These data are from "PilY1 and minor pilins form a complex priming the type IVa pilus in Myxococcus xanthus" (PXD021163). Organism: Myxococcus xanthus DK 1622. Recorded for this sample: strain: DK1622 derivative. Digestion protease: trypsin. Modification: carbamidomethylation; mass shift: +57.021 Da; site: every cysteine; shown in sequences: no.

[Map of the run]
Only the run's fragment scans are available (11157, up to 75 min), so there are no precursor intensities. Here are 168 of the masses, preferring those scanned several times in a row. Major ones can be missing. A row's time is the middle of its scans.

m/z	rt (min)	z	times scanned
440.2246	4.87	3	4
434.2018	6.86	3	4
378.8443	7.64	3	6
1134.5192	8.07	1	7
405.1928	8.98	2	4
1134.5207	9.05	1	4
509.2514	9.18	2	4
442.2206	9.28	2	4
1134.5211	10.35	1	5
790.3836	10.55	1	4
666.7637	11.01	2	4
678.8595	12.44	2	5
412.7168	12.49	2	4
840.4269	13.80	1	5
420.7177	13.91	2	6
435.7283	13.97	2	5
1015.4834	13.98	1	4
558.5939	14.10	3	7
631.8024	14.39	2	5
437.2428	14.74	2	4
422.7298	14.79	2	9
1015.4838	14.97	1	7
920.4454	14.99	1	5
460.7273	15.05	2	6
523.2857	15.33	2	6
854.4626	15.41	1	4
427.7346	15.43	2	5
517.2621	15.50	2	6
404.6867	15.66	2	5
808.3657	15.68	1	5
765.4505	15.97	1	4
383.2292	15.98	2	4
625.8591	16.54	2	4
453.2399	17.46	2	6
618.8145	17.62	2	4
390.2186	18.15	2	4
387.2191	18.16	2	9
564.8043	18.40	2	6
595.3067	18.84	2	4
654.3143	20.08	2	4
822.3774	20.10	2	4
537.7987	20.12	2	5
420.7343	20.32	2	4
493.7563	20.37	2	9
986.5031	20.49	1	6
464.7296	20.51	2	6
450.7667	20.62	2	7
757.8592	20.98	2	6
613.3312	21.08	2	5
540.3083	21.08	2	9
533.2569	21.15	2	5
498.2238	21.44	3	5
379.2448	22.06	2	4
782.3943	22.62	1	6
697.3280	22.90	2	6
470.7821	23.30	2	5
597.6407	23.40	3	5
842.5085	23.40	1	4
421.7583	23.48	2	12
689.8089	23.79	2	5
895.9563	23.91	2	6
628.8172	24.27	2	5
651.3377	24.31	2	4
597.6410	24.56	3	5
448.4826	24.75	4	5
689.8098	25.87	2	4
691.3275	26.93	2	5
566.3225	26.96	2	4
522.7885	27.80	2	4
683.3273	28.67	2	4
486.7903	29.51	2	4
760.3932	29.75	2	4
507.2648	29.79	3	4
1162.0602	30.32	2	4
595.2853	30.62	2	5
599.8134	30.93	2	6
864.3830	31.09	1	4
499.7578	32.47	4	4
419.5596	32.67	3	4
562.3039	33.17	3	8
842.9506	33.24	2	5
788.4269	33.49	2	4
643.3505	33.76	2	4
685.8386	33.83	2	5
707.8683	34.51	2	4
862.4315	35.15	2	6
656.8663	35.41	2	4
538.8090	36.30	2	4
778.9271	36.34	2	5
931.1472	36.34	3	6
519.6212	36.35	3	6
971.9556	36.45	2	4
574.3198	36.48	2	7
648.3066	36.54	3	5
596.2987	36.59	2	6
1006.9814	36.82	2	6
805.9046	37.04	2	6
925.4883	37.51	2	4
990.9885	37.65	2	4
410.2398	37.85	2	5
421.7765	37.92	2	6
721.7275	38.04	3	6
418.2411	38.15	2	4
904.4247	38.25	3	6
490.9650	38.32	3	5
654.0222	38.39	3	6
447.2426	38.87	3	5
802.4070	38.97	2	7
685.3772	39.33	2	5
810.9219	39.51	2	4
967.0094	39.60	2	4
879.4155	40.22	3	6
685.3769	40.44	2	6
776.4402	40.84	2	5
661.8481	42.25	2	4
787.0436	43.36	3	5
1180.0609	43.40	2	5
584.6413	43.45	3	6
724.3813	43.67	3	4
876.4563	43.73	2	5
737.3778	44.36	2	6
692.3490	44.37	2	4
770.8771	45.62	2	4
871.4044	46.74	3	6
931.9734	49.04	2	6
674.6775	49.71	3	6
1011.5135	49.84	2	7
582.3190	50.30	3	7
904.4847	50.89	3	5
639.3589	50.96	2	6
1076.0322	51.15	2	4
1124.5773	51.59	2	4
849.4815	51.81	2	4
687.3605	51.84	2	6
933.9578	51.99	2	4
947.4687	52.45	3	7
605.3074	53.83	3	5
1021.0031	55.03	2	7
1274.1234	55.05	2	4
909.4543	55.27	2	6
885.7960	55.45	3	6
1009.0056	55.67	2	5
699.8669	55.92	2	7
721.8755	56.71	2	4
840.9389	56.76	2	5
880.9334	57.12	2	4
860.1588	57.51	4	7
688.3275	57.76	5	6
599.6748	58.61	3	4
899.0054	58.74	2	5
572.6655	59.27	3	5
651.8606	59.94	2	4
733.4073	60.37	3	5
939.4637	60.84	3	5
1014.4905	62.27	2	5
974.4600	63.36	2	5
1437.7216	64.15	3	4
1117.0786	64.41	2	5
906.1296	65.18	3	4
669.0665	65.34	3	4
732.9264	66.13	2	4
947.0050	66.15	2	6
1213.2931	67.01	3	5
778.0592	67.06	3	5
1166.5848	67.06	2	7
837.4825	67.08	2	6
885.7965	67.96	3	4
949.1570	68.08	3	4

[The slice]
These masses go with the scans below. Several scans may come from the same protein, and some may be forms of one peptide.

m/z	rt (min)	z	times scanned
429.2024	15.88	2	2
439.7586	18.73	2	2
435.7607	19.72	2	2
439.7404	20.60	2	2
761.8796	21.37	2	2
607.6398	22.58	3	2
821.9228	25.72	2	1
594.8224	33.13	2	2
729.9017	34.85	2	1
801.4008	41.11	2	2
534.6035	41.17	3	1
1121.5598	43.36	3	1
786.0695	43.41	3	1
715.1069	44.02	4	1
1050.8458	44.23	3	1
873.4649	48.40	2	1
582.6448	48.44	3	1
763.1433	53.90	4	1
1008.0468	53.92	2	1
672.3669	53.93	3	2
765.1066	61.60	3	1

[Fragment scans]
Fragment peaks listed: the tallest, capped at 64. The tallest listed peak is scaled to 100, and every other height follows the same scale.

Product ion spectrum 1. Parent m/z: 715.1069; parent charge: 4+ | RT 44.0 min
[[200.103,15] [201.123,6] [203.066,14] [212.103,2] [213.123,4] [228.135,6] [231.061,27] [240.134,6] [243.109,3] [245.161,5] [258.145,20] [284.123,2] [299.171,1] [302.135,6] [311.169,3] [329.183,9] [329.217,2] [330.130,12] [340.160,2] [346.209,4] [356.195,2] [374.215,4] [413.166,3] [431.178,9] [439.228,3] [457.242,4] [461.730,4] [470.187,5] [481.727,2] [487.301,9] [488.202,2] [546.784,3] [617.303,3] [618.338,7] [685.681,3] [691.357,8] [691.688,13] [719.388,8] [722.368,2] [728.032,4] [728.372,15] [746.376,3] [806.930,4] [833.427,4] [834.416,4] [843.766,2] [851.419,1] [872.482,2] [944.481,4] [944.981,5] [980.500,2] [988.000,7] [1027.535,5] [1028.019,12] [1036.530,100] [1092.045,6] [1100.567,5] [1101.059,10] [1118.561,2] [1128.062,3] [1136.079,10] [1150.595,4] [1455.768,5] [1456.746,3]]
ID: DDVTGVAQPSFERPHALGFNTMLQAR (secure, 99%)
From: DUF1302 domain-containing protein (MXAN_2659, Q1D8Z5)
Assignments:
* 200.10 = int(AQ)
* 201.12 = int(VT)
* 203.07 = a2
* 228.14 = int(GVA)
* 231.06 = b2
* 240.13 = int(VTG-H2O)
* 258.15 = int(VTG)
* 299.17 = int(VAQ)
* 302.14 = a3
* 329.18 = int(TGVA)
* 330.13 = b3
* 356.20 = int(GVAQ)
* 374.22 = y3
* 413.17 = b4-H2O
* 431.18 = b4
* 470.19 = b5-H2O
* 487.30 = y4
* 488.20 = b5
* 617.30 = int(PSFER)
* 618.34 = y5
* 691.36 = y18^3
* 691.69 = y18^3 isotope
* 719.39 = y6
* 728.37 = y13^2
* 833.43 = y7
* 944.48 = y16^2
* 944.98 = y16^2 isotope
* 980.50 = y8
* 988.00 = y17^2
* 1027.54 = y18-H2O^2
* 1028.02 = y18-NH3^2
* 1036.53 = y18^2
* 1092.05 = y19-NH3^2
* 1100.57 = y19^2
* 1101.06 = y19^2 isotope
* 1136.08 = y20^2
* 1150.60 = y10
* 1455.77 = y13

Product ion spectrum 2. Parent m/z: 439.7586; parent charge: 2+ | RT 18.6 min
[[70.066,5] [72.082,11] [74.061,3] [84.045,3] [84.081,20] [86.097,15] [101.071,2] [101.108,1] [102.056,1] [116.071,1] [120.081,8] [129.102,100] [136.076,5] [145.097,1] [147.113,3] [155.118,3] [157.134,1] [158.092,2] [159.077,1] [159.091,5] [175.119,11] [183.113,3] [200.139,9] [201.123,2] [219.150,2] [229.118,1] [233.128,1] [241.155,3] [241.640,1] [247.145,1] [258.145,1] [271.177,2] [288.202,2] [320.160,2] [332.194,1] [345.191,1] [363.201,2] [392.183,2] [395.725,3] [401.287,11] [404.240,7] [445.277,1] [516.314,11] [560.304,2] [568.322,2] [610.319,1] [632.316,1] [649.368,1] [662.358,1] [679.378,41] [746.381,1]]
ID: AKYDLLR (secure, 99%)
From: DUF1302 domain-containing protein (MXAN_2659, Q1D8Z5)
Assignments:
* 84.08 = imm. K-NH3
* 86.10 = imm. L/I
* 101.11 = imm. K
* 136.08 = imm. Y
* 158.09 = y1-NH3
* 175.12 = y1
* 183.11 = b2-NH3
* 200.14 = b2
* 271.18 = y2-NH3
* 288.20 = y2
* 345.19 = b3-H2O
* 363.20 = b3
* 392.18 = int(YDL)
* 395.73 = y6-NH3^2
* 401.29 = y3
* 404.24 = y6^2
* 516.31 = y4
* 679.38 = y5

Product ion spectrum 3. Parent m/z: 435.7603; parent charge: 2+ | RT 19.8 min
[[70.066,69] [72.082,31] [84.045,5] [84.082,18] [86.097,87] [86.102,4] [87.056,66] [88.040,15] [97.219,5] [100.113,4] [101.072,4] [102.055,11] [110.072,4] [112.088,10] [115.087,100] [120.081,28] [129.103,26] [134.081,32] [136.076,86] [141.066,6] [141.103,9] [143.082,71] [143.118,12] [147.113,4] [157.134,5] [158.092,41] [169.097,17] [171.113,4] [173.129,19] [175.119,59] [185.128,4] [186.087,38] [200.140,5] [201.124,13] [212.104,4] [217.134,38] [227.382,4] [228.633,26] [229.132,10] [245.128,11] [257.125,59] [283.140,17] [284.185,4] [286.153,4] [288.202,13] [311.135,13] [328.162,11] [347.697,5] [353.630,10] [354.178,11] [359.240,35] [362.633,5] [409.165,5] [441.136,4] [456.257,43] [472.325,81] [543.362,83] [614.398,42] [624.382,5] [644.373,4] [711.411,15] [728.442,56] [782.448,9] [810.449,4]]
ID: AANAALALR (secure, 99%)
From: Late embryogenesis abundant-like protein (MXAN_6829, Q1CXC7)
Assignments:
* 86.10 = imm. L/I
* 87.06 = imm. N
* 112.09 = imm. R-NH3
* 115.09 = a2
* 143.08 = b2
* 157.13 = int(AL-CO)
* 158.09 = y1-NH3
* 175.12 = y1
* 185.13 = int(AL)
* 186.09 = int(AN)
* 229.13 = a3
* 257.13 = b3
* 288.20 = y2
* 311.14 = b4-NH3
* 328.16 = b4
* 359.24 = y3
* 472.33 = y4
* 543.36 = y5
* 614.40 = y6
* 711.41 = y7-NH3
* 728.44 = y7
* 782.45 = y8-NH3

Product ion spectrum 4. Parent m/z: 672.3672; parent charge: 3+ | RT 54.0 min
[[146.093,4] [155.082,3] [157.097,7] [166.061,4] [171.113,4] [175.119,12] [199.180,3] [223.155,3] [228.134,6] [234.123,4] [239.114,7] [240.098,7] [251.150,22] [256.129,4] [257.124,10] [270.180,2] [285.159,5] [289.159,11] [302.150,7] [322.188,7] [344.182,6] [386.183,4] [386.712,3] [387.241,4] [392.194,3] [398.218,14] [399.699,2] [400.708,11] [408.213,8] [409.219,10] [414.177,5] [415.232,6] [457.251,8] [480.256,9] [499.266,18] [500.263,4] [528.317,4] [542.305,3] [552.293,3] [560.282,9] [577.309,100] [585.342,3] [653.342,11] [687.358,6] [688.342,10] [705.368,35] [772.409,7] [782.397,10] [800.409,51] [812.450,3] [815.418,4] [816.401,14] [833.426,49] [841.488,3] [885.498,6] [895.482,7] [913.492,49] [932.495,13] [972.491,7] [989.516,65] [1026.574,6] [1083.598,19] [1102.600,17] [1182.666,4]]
ID: LHFTPGFIIGVQQPASFR (uncertain, 50%); alternatively LHFTPGFILGVQQPASFR (uncertain, 50%)
From: DUF1302 domain-containing protein (MXAN_2659, Q1D8Z5)
Assignments (top candidate):
* 155.08 = int(PG)
* 157.10 = int(GV)
* 171.11 = int(IG)
* 175.12 = y1
* 223.16 = a2
* 228.13 = int(VQ)
* 251.15 = b2
* 256.13 = int(TPG)
* 257.12 = int(QQ)
* 270.18 = int(IGV)
* 289.16 = y5^2
* 302.15 = int(PGF)
* 322.19 = y2
* 344.18 = y6-H2O^2
* 386.18 = int(HFT)
* 392.19 = y3-NH3
* 398.22 = b3
* 400.71 = b7^2
* 408.21 = y7-H2O^2
* 409.22 = y3
* 415.23 = int(PGFI)
* 457.25 = b8^2
* 480.26 = y4
* 499.27 = b4
* 528.32 = int(PGFII)
* 542.31 = b10^2
* 560.28 = y5-NH3
* 577.31 = y5
* 585.34 = int(PGFIIG)
* 653.34 = b6
* 687.36 = y6-H2O
* 688.34 = y6-NH3
* 705.37 = y6
* 772.41 = a7
* 782.40 = b7-H2O
* 800.41 = b7
* 815.42 = y7-H2O
* 816.40 = y7-NH3
* 833.43 = y7
* 885.50 = a8
* 895.48 = b8-H2O
* 913.49 = b8
* 932.50 = y8
* 972.49 = y9-NH3
* 989.52 = y9
* 1026.57 = b9
* 1083.60 = b10
* 1102.60 = y10
* 1182.67 = b11

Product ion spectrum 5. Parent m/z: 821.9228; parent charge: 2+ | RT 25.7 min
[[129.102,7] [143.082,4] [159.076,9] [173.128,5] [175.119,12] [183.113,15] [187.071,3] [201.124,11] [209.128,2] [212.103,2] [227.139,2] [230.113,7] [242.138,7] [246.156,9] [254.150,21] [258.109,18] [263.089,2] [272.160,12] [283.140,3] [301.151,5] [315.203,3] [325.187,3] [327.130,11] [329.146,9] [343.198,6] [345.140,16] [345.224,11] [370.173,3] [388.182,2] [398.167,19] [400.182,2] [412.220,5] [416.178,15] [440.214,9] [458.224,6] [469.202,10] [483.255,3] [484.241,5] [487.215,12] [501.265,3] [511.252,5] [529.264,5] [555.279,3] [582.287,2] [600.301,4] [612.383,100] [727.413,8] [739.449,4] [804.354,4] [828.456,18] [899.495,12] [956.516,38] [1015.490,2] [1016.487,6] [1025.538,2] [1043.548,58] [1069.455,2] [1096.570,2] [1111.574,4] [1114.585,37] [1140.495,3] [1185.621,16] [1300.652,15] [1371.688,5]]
ID: ISAADAASGATDPAVVAR (secure, 99%)
From: Peptidase, S1A (Chymotrypsin) subfamily (MXAN_1650, Q1DBS1)
Assignments:
* 143.08 = int(AA)
* 159.08 = int(SA)
* 173.13 = a2
* 175.12 = y1
* 183.11 = b2-H2O
* 187.07 = int(AD)
* 201.12 = b2
* 212.10 = int(SAA-H2O)
* 230.11 = int(SAA)
* 246.16 = y2
* 254.15 = b3-H2O
* 258.11 = int(AAD)
* 272.16 = b3
* 315.20 = a4
* 325.19 = b4-H2O
* 329.15 = int(AADA)
* 343.20 = b4
* 345.14 = int(SAAD)
* 345.22 = y3
* 440.21 = b5-H2O
* 458.22 = b5
* 501.27 = a6
* 511.25 = b6-H2O
* 529.26 = b6
* 582.29 = b7-H2O
* 600.30 = b7
* 612.38 = y6
* 727.41 = y7
* 828.46 = y8
* 899.50 = y9
* 956.52 = y10
* 1025.54 = y11-H2O
* 1043.55 = y11
* 1096.57 = y12-H2O
* 1114.59 = y12
* 1185.62 = y13
* 1300.65 = y14
* 1371.69 = y15

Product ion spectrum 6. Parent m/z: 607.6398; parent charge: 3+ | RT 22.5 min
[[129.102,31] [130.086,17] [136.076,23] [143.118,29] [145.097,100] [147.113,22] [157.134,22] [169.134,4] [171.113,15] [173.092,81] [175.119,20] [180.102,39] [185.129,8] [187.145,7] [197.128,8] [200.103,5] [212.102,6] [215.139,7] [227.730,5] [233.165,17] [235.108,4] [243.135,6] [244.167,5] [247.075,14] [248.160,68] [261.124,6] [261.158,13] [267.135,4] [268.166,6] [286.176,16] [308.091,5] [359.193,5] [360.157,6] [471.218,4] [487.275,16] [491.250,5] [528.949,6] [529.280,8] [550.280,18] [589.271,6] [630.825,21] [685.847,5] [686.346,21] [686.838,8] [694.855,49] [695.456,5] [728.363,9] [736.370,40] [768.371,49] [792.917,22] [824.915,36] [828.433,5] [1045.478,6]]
ID: TALM[Oxidation]QNELIREEETK (probable, 90%)
From: DUF1302 domain-containing protein (MXAN_2659, Q1D8Z5)
Assignments:
* 129.10 = y1-H2O
* 130.09 = y1-NH3
* 145.10 = a2
* 147.11 = y1
* 157.13 = int(AL-CO)
* 173.09 = b2
* 180.10 = y3-H2O^2
* 185.13 = int(AL)
* 215.14 = int(EL-CO)
* 243.14 = int(EL)
* 248.16 = y2
* 261.12 = int(LM[Oxidation])
* 268.17 = b3-H2O
* 286.18 = b3
* 359.19 = y3-H2O
* 550.28 = y13^3
* 630.83 = y10^2
* 685.85 = y11-H2O^2
* 686.35 = y11-NH3^2
* 694.86 = y11^2
* 736.37 = y12-CH4SO^2
* 768.37 = y12^2
* 792.92 = y13-CH4SO^2
* 824.92 = y13^2

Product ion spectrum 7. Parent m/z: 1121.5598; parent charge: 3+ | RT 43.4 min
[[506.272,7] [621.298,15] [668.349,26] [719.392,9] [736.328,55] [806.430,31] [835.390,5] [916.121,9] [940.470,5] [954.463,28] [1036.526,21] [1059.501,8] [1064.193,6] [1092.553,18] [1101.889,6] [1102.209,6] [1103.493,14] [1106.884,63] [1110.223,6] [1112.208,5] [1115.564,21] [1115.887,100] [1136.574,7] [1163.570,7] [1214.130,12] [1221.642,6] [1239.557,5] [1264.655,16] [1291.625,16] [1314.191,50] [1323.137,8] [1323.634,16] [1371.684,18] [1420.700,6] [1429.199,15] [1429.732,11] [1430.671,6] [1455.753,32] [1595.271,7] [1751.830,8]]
Compared with scan 1, this peptide measures about 505.26 Da heavier. Recurring here: that scan's y6, y13 and y18^2. Moved by the same mass: that scan's b2 to 736.33 (b6 here), b3 to 835.39 (b7 here).
ID: TTFRDDVTGVAQPSFERPHALGFNTMLQAR (probable, 90%)
From: DUF1302 domain-containing protein (MXAN_2659, Q1D8Z5)
Assignments:
* 506.27 = b4
* 621.30 = b5
* 719.39 = y6
* 736.33 = b6
* 806.43 = y14^2
* 835.39 = b7
* 954.46 = b17^2
* 1036.53 = y18^2
* 1092.55 = b10
* 1115.56 = prec-H2O^3
* 1115.89 = prec-NH3^3
* 1163.57 = b11
* 1214.13 = y22^2
* 1221.64 = y11
* 1264.66 = y23^2
* 1291.63 = b12
* 1314.19 = y24^2
* 1371.68 = y25^2
* 1420.70 = y26-NH3^2
* 1429.20 = y26^2
* 1455.75 = y13
* 1751.83 = b16

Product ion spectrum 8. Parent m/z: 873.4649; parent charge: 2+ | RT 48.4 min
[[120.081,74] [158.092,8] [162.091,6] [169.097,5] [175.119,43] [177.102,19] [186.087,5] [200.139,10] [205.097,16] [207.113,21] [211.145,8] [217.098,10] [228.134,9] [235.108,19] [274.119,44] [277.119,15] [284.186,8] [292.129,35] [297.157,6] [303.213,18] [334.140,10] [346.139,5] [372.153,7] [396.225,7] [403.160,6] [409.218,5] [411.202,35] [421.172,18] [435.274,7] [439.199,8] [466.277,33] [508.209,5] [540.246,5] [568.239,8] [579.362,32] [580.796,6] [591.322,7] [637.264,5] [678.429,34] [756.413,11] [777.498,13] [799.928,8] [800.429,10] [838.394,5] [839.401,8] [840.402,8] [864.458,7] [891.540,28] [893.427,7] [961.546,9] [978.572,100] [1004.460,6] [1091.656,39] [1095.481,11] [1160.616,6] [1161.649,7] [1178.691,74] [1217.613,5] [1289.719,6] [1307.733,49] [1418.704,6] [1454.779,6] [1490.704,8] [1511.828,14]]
ID: FSGFESLSNVVLYKR (secure, 99%)
From: DUF1302 domain-containing protein (MXAN_2659, Q1D8Z5)
Assignments:
* 120.08 = imm. F
* 158.09 = y1-NH3
* 175.12 = y1
* 177.10 = int(GF-CO)
* 205.10 = int(GF)
* 207.11 = a2
* 217.10 = b2-H2O
* 235.11 = b2
* 274.12 = b3-H2O
* 277.12 = int(FE)
* 292.13 = b3
* 303.21 = y2
* 334.14 = int(GFE)
* 411.20 = a4
* 421.17 = int(SGFE)
* 439.20 = b4
* 466.28 = y3
* 540.25 = a5
* 568.24 = b5
* 579.36 = y4
* 637.26 = b6-H2O
* 678.43 = y5
* 756.41 = y13^2
* 777.50 = y6
* 799.93 = y14^2
* 800.43 = y14^2 isotope
* 864.46 = prec-H2O^2
* 891.54 = y7
* 961.55 = y8-NH3
* 978.57 = y8
* 1091.66 = y9
* 1178.69 = y10
* 1289.72 = y11-H2O
* 1307.73 = y11
* 1511.83 = y13

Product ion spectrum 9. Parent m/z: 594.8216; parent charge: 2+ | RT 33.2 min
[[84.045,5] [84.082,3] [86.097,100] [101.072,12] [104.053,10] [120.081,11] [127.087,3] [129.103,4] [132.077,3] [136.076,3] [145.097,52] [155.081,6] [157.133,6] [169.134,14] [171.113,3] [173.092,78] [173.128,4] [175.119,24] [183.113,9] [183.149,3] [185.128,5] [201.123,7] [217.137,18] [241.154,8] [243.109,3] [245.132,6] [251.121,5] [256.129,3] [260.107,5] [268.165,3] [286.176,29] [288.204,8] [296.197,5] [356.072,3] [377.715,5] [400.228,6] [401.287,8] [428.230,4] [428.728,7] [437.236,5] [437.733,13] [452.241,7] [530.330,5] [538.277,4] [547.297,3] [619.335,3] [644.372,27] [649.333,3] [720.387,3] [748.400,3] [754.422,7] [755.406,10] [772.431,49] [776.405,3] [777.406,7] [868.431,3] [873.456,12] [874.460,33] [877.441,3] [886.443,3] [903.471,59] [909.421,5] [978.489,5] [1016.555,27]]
Compared with scan 6, the neutral mass is about 632.27 Da lighter. The peaks in common include that scan's b2 and b3. Shifted by that mass, divided by the ion's charge: that scan's y12^2 to 452.24 (y7^2 here).
ID: TALMQNELIR (secure, 99%)
From: DUF1302 domain-containing protein (MXAN_2659, Q1D8Z5)
Assignments:
* 84.05 = imm. E-H2O
* 86.10 = imm. L/I
* 101.07 = imm. Q
* 104.05 = imm. M
* 145.10 = a2
* 155.08 = b2-H2O
* 157.13 = int(AL-CO)
* 173.09 = b2
* 175.12 = y1
* 185.13 = int(AL)
* 217.14 = int(LM-CO)
* 243.11 = int(QN)
* 245.13 = int(LM)
* 260.11 = int(MQ)
* 268.17 = b3-H2O
* 286.18 = b3
* 288.20 = y2
* 377.72 = y6-H2O^2
* 401.29 = y3
* 452.24 = y7^2
* 530.33 = y4
* 644.37 = y5
* 754.42 = y6-H2O
* 755.41 = y6-NH3
* 772.43 = y6
* 886.44 = y7-NH3
* 903.47 = y7
* 1016.56 = y8

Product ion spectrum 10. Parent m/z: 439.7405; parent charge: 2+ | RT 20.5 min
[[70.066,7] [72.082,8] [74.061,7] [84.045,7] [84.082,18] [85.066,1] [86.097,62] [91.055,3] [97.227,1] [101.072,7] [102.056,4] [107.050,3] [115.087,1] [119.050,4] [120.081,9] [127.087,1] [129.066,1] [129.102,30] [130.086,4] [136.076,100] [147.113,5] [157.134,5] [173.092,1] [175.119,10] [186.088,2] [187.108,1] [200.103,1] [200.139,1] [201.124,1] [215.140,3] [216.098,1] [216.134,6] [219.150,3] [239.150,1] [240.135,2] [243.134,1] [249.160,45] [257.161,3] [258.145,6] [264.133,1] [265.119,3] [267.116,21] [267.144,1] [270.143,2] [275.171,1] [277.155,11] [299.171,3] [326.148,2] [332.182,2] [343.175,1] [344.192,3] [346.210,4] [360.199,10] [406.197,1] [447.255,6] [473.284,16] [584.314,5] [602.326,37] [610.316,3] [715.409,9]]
ID: YLELGQR (secure, 99%)
From: Lipoprotein (MXAN_3957, Q1D5D6)
Assignments:
* 84.05 = imm. E-H2O
* 86.10 = imm. L/I
* 101.07 = imm. Q
* 102.06 = imm. E
* 136.08 = imm. Y
* 175.12 = y1
* 186.09 = int(GQ)
* 215.14 = int(LE-CO)
* 243.13 = int(LE)
* 249.16 = a2
* 277.16 = b2
* 299.17 = int(LGQ)
* 343.18 = y3-NH3
* 360.20 = y3
* 406.20 = b3
* 473.28 = y4
* 584.31 = y5-H2O
* 602.33 = y5
* 715.41 = y6

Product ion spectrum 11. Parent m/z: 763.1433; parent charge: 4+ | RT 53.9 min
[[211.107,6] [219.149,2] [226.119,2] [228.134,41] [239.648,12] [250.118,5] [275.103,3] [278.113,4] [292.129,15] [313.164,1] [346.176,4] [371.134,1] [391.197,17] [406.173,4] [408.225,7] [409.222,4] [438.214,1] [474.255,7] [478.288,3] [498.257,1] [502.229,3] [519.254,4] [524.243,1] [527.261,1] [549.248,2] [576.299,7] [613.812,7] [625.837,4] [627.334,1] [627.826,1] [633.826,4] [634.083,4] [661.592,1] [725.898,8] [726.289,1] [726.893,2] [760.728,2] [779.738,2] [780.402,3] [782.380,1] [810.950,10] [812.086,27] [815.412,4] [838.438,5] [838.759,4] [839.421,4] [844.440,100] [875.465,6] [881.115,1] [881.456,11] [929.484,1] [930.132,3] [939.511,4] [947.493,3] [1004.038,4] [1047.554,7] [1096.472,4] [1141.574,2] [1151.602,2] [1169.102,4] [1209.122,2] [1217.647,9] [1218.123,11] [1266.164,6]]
ID: LNYQPPGWSEKEGISLVGFPVSADRFR (secure, 99%)
From: DUF1302 domain-containing protein (MXAN_2659, Q1D8Z5)
Assignments:
* 211.11 = b2-NH3
* 226.12 = int(QP)
* 228.13 = b2
* 239.65 = y3^2
* 250.12 = int(NY-CO)
* 278.11 = int(NY)
* 292.13 = int(YQ)
* 391.20 = b3
* 406.17 = int(NYQ)
* 438.21 = int(PPGW)
* 474.26 = y8^2
* 478.29 = y3
* 502.23 = b4-NH3
* 519.25 = b4
* 576.30 = y10^2
* 625.84 = y11^2
* 725.90 = y13^2
* 760.73 = y20^3
* 779.74 = y21^3
* 810.95 = y15^2
* 812.09 = y22^3
* 844.44 = y23^3
* 875.47 = y16^2
* 929.48 = y8-H2O
* 939.51 = y17^2
* 947.49 = y8
* 1004.04 = y18^2
* 1047.55 = y19^2
* 1141.57 = b21-NH3^2
* 1151.60 = y10
* 1169.10 = y21^2
* 1209.12 = y22-NH3^2
* 1217.65 = y22^2
* 1266.16 = y23^2

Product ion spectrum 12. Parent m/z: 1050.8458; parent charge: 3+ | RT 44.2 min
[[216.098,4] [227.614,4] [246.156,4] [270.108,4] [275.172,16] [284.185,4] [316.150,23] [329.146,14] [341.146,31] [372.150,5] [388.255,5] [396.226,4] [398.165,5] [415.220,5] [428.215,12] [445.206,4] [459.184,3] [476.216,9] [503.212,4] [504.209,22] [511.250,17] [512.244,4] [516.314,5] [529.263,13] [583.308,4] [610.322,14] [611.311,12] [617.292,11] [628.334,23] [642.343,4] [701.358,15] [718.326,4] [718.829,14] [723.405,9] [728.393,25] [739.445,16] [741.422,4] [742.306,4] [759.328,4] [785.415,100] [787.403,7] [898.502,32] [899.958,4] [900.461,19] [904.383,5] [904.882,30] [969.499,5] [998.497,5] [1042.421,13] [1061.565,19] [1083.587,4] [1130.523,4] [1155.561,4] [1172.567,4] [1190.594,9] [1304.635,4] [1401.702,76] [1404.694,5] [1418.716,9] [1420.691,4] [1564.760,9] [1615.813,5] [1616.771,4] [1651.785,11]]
ID: TVDVNVISNTEAQQSYPNEYIGPDQIGAK (secure, 99%)
From: Peptidase, S1A (Chymotrypsin) subfamily (MXAN_1650, Q1DBS1)
Assignments:
* 216.10 = int(NT)
* 270.11 = int(GPD)
* 275.17 = y3
* 316.15 = b3
* 329.15 = int(DVN)
* 341.15 = int(PNE)
* 388.26 = y4
* 398.17 = int(GPDQ)
* 415.22 = b4
* 428.22 = int(VDVN)
* 476.22 = int(QSYP)
* 504.21 = int(YPNE)
* 511.25 = b5-H2O
* 512.24 = b5-NH3
* 516.31 = y5
* 529.26 = b5
* 610.32 = b6-H2O
* 611.31 = b6-NH3
* 617.29 = int(PNEYI)
* 628.33 = b6
* 701.36 = y13^2
* 723.41 = b7-H2O
* 728.39 = y7
* 741.42 = b7
* 785.42 = y8
* 898.50 = y9
* 1061.57 = y10
* 1155.56 = b11-NH3
* 1172.57 = b11
* 1190.59 = y11
* 1304.64 = y12
* 1401.70 = y13
* 1564.76 = y14
* 1651.79 = y15

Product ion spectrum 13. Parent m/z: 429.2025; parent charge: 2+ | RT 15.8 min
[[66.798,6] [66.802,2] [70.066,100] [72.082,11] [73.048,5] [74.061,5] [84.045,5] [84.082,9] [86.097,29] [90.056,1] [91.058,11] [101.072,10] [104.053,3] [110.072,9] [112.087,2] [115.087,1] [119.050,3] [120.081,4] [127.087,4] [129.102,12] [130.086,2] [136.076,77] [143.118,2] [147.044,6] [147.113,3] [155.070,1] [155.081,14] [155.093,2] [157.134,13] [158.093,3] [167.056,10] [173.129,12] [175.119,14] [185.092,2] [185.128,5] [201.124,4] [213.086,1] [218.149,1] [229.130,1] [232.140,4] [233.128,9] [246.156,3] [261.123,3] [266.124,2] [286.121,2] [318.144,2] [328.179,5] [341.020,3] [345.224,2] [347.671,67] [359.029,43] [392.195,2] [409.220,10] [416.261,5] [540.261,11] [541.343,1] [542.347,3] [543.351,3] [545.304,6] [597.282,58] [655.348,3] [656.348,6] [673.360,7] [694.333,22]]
ID: YPGMYAR (secure, 99%)
From: Peptidase, S1A (Chymotrypsin) subfamily (MXAN_1650, Q1DBS1)
Assignments:
* 70.07 = imm. P
* 104.05 = imm. M
* 112.09 = imm. R-NH3
* 127.09 = int(PG-CO)
* 136.08 = imm. Y
* 155.08 = int(PG)
* 158.09 = y1-NH3
* 175.12 = y1
* 229.13 = y2-NH3
* 233.13 = a2
* 246.16 = y2
* 261.12 = b2
* 286.12 = int(PGM)
* 318.14 = b3
* 347.67 = y6^2
* 392.20 = y3-NH3
* 409.22 = y3
* 540.26 = y4
* 597.28 = y5
* 694.33 = y6

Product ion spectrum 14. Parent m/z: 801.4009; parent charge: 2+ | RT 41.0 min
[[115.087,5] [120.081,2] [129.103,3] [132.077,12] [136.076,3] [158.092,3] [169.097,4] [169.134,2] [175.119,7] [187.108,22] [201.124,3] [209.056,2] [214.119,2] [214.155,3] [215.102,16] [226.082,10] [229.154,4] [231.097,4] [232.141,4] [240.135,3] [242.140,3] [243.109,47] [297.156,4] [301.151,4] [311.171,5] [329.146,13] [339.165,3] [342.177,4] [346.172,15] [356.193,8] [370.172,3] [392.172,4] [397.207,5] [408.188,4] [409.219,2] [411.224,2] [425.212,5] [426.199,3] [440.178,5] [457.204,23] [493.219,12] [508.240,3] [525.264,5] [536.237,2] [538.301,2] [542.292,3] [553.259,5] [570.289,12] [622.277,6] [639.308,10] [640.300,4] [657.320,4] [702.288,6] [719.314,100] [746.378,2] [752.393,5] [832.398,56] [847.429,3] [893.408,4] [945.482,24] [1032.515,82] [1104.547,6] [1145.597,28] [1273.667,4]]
ID: DVNQLSILPETCGR (secure, 99%)
From: DUF1302 domain-containing protein (MXAN_2659, Q1D8Z5)
Assignments:
* 158.09 = y1-NH3
* 175.12 = y1
* 187.11 = a2
* 201.12 = int(LS)
* 214.12 = int(VN)
* 215.10 = b2
* 231.10 = int(ET)
* 232.14 = y2
* 243.11 = int(NQ)
* 301.15 = a3
* 329.15 = b3
* 342.18 = int(VNQ)
* 356.19 = int(NQL)
* 392.17 = y3
* 408.19 = y7-NH3^2
* 440.18 = b4-NH3
* 457.20 = b4
* 493.22 = y4
* 542.29 = a5
* 553.26 = b5-NH3
* 570.29 = b5
* 639.31 = b6-H2O
* 640.30 = b6-NH3
* 657.32 = b6
* 702.29 = y6-NH3
* 719.31 = y6
* 752.39 = b7-H2O
* 832.40 = y7
* 945.48 = y8
* 1032.52 = y9
* 1145.60 = y10
* 1273.67 = y11

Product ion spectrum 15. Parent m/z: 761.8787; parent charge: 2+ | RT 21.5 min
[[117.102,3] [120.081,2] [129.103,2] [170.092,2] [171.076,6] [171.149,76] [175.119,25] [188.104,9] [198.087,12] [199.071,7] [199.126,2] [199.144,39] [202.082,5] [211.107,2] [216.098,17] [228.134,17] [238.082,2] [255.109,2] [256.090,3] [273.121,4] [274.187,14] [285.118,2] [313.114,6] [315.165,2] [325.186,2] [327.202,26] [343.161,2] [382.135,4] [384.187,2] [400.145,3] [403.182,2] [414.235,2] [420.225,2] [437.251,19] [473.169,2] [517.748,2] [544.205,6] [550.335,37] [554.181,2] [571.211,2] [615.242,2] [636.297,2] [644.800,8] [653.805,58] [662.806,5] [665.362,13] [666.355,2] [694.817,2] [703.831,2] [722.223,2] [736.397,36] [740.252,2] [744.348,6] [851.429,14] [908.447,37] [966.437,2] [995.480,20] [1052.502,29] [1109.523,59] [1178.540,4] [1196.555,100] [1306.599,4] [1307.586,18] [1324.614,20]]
ID: VVQSGGSGDADLYVR (secure, 99%)
From: Peptidase, S1A (Chymotrypsin) subfamily (MXAN_1650, Q1DBS1)
Assignments:
* 171.15 = a2
* 175.12 = y1
* 188.10 = int(QS-CO)
* 198.09 = int(QS-H2O)
* 199.14 = b2
* 202.08 = int(SGG)
* 216.10 = int(QS)
* 228.13 = int(VQ)
* 255.11 = int(QSG-H2O)
* 273.12 = int(QSG)
* 274.19 = y2
* 315.17 = int(VQS)
* 327.20 = b3
* 414.24 = b4
* 420.23 = y3-NH3
* 437.25 = y3
* 517.75 = y10-H2O^2
* 550.34 = y4
* 653.81 = y13-H2O^2
* 662.81 = y13^2
* 665.36 = y5
* 703.83 = y14-NH3^2
* 736.40 = y6
* 851.43 = y7
* 908.45 = y8
* 995.48 = y9
* 1052.50 = y10
* 1109.52 = y11
* 1178.54 = y12-H2O
* 1196.56 = y12
* 1306.60 = y13-H2O
* 1307.59 = y13-NH3
* 1324.61 = y13

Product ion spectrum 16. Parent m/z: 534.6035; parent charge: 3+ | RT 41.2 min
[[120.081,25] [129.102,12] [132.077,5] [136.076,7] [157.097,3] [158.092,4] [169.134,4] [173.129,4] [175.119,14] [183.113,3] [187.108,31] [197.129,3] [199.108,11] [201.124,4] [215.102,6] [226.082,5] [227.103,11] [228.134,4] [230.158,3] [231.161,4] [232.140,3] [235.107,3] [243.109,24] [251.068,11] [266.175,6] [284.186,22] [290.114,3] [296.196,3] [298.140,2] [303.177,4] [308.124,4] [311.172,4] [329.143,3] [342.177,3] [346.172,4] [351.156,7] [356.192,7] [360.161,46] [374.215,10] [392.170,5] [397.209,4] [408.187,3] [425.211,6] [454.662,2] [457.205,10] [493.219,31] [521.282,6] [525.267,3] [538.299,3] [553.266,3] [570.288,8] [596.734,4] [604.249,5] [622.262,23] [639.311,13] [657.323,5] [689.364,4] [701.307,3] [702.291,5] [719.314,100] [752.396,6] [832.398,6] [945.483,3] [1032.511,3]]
The same neutral mass as scan 14, at another charge and at about the same time. The peaks in common include that scan's y1, y2, y3, y4, y6, y7, y8 and y9.
ID: DVNQLSILPETCGR (secure, 99%)
From: DUF1302 domain-containing protein (MXAN_2659, Q1D8Z5)
Assignments:
* 158.09 = y1-NH3
* 173.13 = int(LS-CO)
* 175.12 = y1
* 183.11 = int(LS-H2O)
* 187.11 = a2
* 199.11 = int(PE-CO)
* 201.12 = int(LS)
* 215.10 = b2
* 227.10 = int(PE)
* 232.14 = y2
* 243.11 = int(NQ)
* 329.14 = b3
* 342.18 = int(VNQ)
* 351.16 = y6-H2O^2
* 356.19 = int(NQL)
* 360.16 = y6^2
* 392.17 = y3
* 408.19 = y7-NH3^2
* 457.21 = b4
* 493.22 = y4
* 553.27 = b5-NH3
* 570.29 = b5
* 604.25 = y5-H2O
* 622.26 = y5
* 639.31 = b6-H2O
* 657.32 = b6
* 701.31 = y6-H2O
* 702.29 = y6-NH3
* 719.31 = y6
* 752.40 = b7-H2O
* 832.40 = y7
* 945.48 = y8
* 1032.51 = y9

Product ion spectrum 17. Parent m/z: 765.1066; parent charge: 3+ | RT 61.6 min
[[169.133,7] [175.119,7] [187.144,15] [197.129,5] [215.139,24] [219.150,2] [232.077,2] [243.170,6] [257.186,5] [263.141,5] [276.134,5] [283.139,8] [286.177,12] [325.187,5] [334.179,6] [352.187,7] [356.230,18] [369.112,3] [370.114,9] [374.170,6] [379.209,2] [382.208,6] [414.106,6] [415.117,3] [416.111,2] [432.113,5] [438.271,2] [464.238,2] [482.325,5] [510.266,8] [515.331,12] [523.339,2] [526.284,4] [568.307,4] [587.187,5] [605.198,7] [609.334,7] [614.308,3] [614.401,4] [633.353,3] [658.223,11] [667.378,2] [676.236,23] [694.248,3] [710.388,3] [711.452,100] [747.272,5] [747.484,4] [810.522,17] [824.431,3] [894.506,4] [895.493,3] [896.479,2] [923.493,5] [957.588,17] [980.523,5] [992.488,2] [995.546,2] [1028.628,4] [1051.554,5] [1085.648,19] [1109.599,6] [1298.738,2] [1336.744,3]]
ID: TLAPGQVQVTGGVGAFVPVGALVR (secure, 99%)
From: Lipoprotein (MXAN_3957, Q1D5D6)
Assignments:
* 175.12 = y1
* 187.14 = a2
* 197.13 = b2-H2O
* 215.14 = b2
* 276.13 = int(GAF)
* 283.14 = int(PGQ)
* 286.18 = b3
* 325.19 = int(PVGA)
* 356.23 = y7^2
* 382.21 = int(PGQV)
* 438.27 = int(PVGAL)
* 510.27 = int(PGQVQ)
* 515.33 = y5
* 568.31 = b6
* 609.33 = int(PGQVQV)
* 614.40 = y6
* 667.38 = b7
* 711.45 = y7
* 810.52 = y8
* 894.51 = b9
* 957.59 = y9
* 995.55 = b10
* 1028.63 = y10
* 1085.65 = y11
* 1109.60 = b12

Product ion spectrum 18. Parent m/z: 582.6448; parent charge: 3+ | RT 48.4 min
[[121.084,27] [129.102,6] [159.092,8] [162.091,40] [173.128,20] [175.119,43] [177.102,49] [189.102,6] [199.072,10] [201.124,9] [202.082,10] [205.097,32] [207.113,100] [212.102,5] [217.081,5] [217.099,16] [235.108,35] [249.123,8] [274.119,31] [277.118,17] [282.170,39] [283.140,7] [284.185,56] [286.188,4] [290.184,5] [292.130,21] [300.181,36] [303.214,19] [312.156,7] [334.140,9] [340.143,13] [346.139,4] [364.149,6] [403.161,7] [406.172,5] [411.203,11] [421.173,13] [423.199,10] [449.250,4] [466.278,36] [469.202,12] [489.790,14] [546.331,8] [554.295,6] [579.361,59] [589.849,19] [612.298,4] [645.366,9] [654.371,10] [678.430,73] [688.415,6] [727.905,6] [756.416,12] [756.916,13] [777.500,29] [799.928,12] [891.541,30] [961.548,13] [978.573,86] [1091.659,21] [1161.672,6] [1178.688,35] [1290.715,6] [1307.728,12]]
The same neutral mass as scan 8, at another charge and at about the same time. Shared peaks include that scan's y6, y7, y8, y9, y10, y11, y13^2 and y14^2.
ID: FSGFESLSNVVLYKR (secure, 99%)
From: DUF1302 domain-containing protein (MXAN_2659, Q1D8Z5)
Assignments:
* 173.13 = int(SL-CO)
* 175.12 = y1
* 177.10 = int(GF-CO)
* 199.07 = int(ES-H2O)
* 201.12 = int(SL)
* 202.08 = int(SN)
* 205.10 = int(GF)
* 207.11 = a2
* 217.08 = int(ES)
* 217.10 = b2-H2O
* 235.11 = b2
* 249.12 = int(FE-CO)
* 274.12 = b3-H2O
* 277.12 = int(FE)
* 286.19 = y2-NH3
* 290.18 = y4^2
* 292.13 = b3
* 303.21 = y2
* 334.14 = int(GFE)
* 346.14 = int(FES-H2O)
* 364.15 = int(FES)
* 421.17 = int(SGFE)
* 449.25 = y3-NH3
* 466.28 = y3
* 489.79 = y8^2
* 546.33 = y9^2
* 579.36 = y4
* 589.85 = y10^2
* 645.37 = y11-H2O^2
* 654.37 = y11^2
* 678.43 = y5
* 727.91 = y12^2
* 756.42 = y13^2
* 756.92 = y13^2 isotope
* 777.50 = y6
* 799.93 = y14^2
* 891.54 = y7
* 961.55 = y8-NH3
* 978.57 = y8
* 1091.66 = y9
* 1161.67 = y10-NH3
* 1178.69 = y10
* 1290.72 = y11-NH3
* 1307.73 = y11

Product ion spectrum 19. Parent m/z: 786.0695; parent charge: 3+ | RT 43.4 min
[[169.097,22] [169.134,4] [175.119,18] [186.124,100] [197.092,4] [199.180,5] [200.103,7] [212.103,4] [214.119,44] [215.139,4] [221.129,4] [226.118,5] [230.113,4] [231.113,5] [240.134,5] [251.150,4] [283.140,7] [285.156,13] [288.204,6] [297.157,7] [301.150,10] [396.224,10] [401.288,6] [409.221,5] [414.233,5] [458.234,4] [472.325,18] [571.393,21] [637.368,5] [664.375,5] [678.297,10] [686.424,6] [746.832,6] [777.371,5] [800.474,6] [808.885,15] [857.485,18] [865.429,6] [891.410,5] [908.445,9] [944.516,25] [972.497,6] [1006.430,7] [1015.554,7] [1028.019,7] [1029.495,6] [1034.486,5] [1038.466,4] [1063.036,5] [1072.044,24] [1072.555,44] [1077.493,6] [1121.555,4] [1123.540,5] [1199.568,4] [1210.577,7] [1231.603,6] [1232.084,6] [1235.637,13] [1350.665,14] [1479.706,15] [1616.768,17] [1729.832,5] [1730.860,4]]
ID: NVAQTIIHEDYGASGNDVALLR (secure, 99%)
From: Peptidase, S1A (Chymotrypsin) subfamily (MXAN_1650, Q1DBS1)
Assignments:
* 175.12 = y1
* 186.12 = a2
* 197.09 = b2-NH3
* 200.10 = int(AQ)
* 212.10 = int(QT-H2O)
* 214.12 = b2
* 215.14 = int(TI)
* 230.11 = int(QT)
* 251.15 = int(IH)
* 283.14 = int(AQT-H2O)
* 285.16 = b3
* 288.20 = y2
* 301.15 = int(AQT)
* 401.29 = y3
* 414.23 = int(AQTI)
* 472.33 = y4
* 571.39 = y5
* 686.42 = y6
* 808.89 = y15^2
* 857.49 = y8
* 865.43 = y16^2
* 944.52 = y9
* 972.50 = y18^2
* 1015.55 = y10
* 1028.02 = y19-NH3^2
* 1063.04 = y20-H2O^2
* 1072.04 = y20^2
* 1072.56 = y20^2 isotope
* 1121.56 = b10
* 1235.64 = y12
* 1350.67 = y13
* 1479.71 = y14
* 1616.77 = y15

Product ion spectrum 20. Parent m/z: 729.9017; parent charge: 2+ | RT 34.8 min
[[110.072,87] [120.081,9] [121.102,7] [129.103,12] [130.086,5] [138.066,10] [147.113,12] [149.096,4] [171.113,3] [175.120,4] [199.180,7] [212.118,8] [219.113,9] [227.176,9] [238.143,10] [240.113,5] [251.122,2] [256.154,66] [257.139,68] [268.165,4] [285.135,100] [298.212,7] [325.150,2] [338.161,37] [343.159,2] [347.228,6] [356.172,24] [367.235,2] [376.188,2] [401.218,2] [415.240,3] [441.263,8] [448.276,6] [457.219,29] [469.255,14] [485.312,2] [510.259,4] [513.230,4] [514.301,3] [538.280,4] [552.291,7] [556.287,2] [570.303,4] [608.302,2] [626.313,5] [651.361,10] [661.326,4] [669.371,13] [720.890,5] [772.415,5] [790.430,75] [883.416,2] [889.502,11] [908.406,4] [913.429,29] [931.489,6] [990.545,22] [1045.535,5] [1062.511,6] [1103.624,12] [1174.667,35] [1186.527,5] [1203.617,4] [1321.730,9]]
ID: HFAITVPSGTTSLK (secure, 99%)
From: Peptidase, S1A (Chymotrypsin) subfamily (MXAN_1650, Q1DBS1)
Assignments:
* 110.07 = imm. H
* 120.08 = imm. F
* 129.10 = y1-H2O
* 130.09 = y1-NH3
* 147.11 = y1
* 219.11 = int(FA)
* 257.14 = a2
* 285.14 = b2
* 338.16 = b3-H2O
* 343.16 = int(PSGT)
* 347.23 = y3
* 356.17 = b3
* 441.26 = a4
* 448.28 = y4
* 469.26 = b4
* 552.29 = b5-H2O
* 570.30 = b5
* 651.36 = b6-H2O
* 669.37 = b6
* 720.89 = prec-H2O^2
* 772.42 = y8-H2O
* 790.43 = y8
* 889.50 = y9
* 990.55 = y10
* 1103.62 = y11
* 1174.67 = y12
* 1321.73 = y13

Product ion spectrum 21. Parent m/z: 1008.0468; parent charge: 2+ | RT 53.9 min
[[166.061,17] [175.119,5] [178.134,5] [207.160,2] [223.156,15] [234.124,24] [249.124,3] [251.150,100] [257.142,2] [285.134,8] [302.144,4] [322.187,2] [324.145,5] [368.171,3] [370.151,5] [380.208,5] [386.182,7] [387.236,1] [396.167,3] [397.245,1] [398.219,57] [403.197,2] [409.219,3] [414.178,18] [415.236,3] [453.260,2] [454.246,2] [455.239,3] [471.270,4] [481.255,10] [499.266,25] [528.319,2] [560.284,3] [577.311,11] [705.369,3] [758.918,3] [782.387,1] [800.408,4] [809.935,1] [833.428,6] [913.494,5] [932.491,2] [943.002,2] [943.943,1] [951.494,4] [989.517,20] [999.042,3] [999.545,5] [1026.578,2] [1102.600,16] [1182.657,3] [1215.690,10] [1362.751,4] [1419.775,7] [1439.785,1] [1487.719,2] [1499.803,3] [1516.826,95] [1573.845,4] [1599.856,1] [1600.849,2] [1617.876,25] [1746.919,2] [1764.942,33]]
ID: LHFTPGFIIGVQQPASFR (uncertain, 50%); alternatively LHFTPGFILGVQQPASFR (uncertain, 50%)
From: DUF1302 domain-containing protein (MXAN_2659, Q1D8Z5)
Assignments (top candidate):
* 175.12 = y1
* 223.16 = a2
* 249.12 = int(FT)
* 251.15 = b2
* 257.14 = int(HF-CO)
* 285.13 = int(HF)
* 322.19 = y2
* 368.17 = int(HFT-H2O)
* 380.21 = b3-H2O
* 386.18 = int(HFT)
* 398.22 = b3
* 403.20 = int(FTPG)
* 409.22 = y3
* 415.24 = int(PGFI)
* 471.27 = a4
* 481.26 = b4-H2O
* 499.27 = b4
* 528.32 = int(PGFII)
* 560.28 = y5-NH3
* 577.31 = y5
* 705.37 = y6
* 758.92 = y14^2
* 800.41 = b7
* 833.43 = y7
* 913.49 = b8
* 932.49 = y8
* 989.52 = y9
* 999.04 = prec-H2O^2
* 999.55 = prec-H2O^2 isotope
* 1026.58 = b9
* 1102.60 = y10
* 1182.66 = b11
* 1215.69 = y11
* 1362.75 = y12
* 1419.78 = y13
* 1499.80 = y14-NH3
* 1516.83 = y14
* 1599.86 = y15-H2O
* 1600.85 = y15-NH3
* 1617.88 = y15
* 1746.92 = y16-H2O
* 1764.94 = y16

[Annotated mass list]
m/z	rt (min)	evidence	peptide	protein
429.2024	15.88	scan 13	YPGMYAR	Peptidase, S1A (Chymotrypsin) subfamily (Q1DBS1)
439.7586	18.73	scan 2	AKYDLLR	DUF1302 domain-containing protein (Q1D8Z5)
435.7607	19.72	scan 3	AANAALALR	Late embryogenesis abundant-like protein (Q1CXC7)
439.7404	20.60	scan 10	YLELGQR	Lipoprotein (Q1D5D6)
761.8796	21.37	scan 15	VVQSGGSGDADLYVR	Peptidase, S1A (Chymotrypsin) subfamily (Q1DBS1)
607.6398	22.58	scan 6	TALM[Oxidation]QNELIREEETK	DUF1302 domain-containing protein (Q1D8Z5)
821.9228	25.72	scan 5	ISAADAASGATDPAVVAR	Peptidase, S1A (Chymotrypsin) subfamily (Q1DBS1)
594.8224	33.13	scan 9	TALMQNELIR	DUF1302 domain-containing protein (Q1D8Z5)
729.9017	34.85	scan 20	HFAITVPSGTTSLK	Peptidase, S1A (Chymotrypsin) subfamily (Q1DBS1)
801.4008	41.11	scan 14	DVNQLSILPETCGR	DUF1302 domain-containing protein (Q1D8Z5)
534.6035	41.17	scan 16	DVNQLSILPETCGR	DUF1302 domain-containing protein (Q1D8Z5)
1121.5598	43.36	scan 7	TTFRDDVTGVAQPSFERPHALGFNTMLQAR	DUF1302 domain-containing protein (Q1D8Z5)
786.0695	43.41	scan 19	NVAQTIIHEDYGASGNDVALLR	Peptidase, S1A (Chymotrypsin) subfamily (Q1DBS1)
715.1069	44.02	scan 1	DDVTGVAQPSFERPHALGFNTMLQAR	DUF1302 domain-containing protein (Q1D8Z5)
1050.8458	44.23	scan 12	TVDVNVISNTEAQQSYPNEYIGPDQIGAK	Peptidase, S1A (Chymotrypsin) subfamily (Q1DBS1)
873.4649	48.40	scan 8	FSGFESLSNVVLYKR	DUF1302 domain-containing protein (Q1D8Z5)
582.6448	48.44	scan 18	FSGFESLSNVVLYKR	DUF1302 domain-containing protein (Q1D8Z5)
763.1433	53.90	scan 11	LNYQPPGWSEKEGISLVGFPVSADRFR	DUF1302 domain-containing protein (Q1D8Z5)
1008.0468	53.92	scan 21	LHFTPGFIIGVQQPASFR (I or L uncertain)	DUF1302 domain-containing protein (Q1D8Z5)
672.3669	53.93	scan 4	LHFTPGFIIGVQQPASFR (I or L uncertain)	DUF1302 domain-containing protein (Q1D8Z5)
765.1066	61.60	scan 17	TLAPGQVQVTGGVGAFVPVGALVR	Lipoprotein (Q1D5D6)

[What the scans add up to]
- Scans 1, 2, 4, 6, 7, 8, 9, 11, 14, 16, 18 and 21: 9 peptides of DUF1302 domain-containing protein (MXAN_2659, Q1D8Z5). These scans cover residues 71-85, 122-148, 192-206, 331-337, 386-403, 428-441 and 481-510 of its 511 residues.
- Scans 5, 12, 13, 15, 19 and 20: 6 peptides of Peptidase, S1A (Chymotrypsin) subfamily (MXAN_1650, Q1DBS1). These scans cover residues 109-130, 148-165, 184-212, 252-258 and 296-324 of its 377 residues.
- Scans 10 and 17: 2 peptides of Lipoprotein (MXAN_3957, Q1D5D6). These scans cover residues 27-50 and 139-145 of its 303 residues.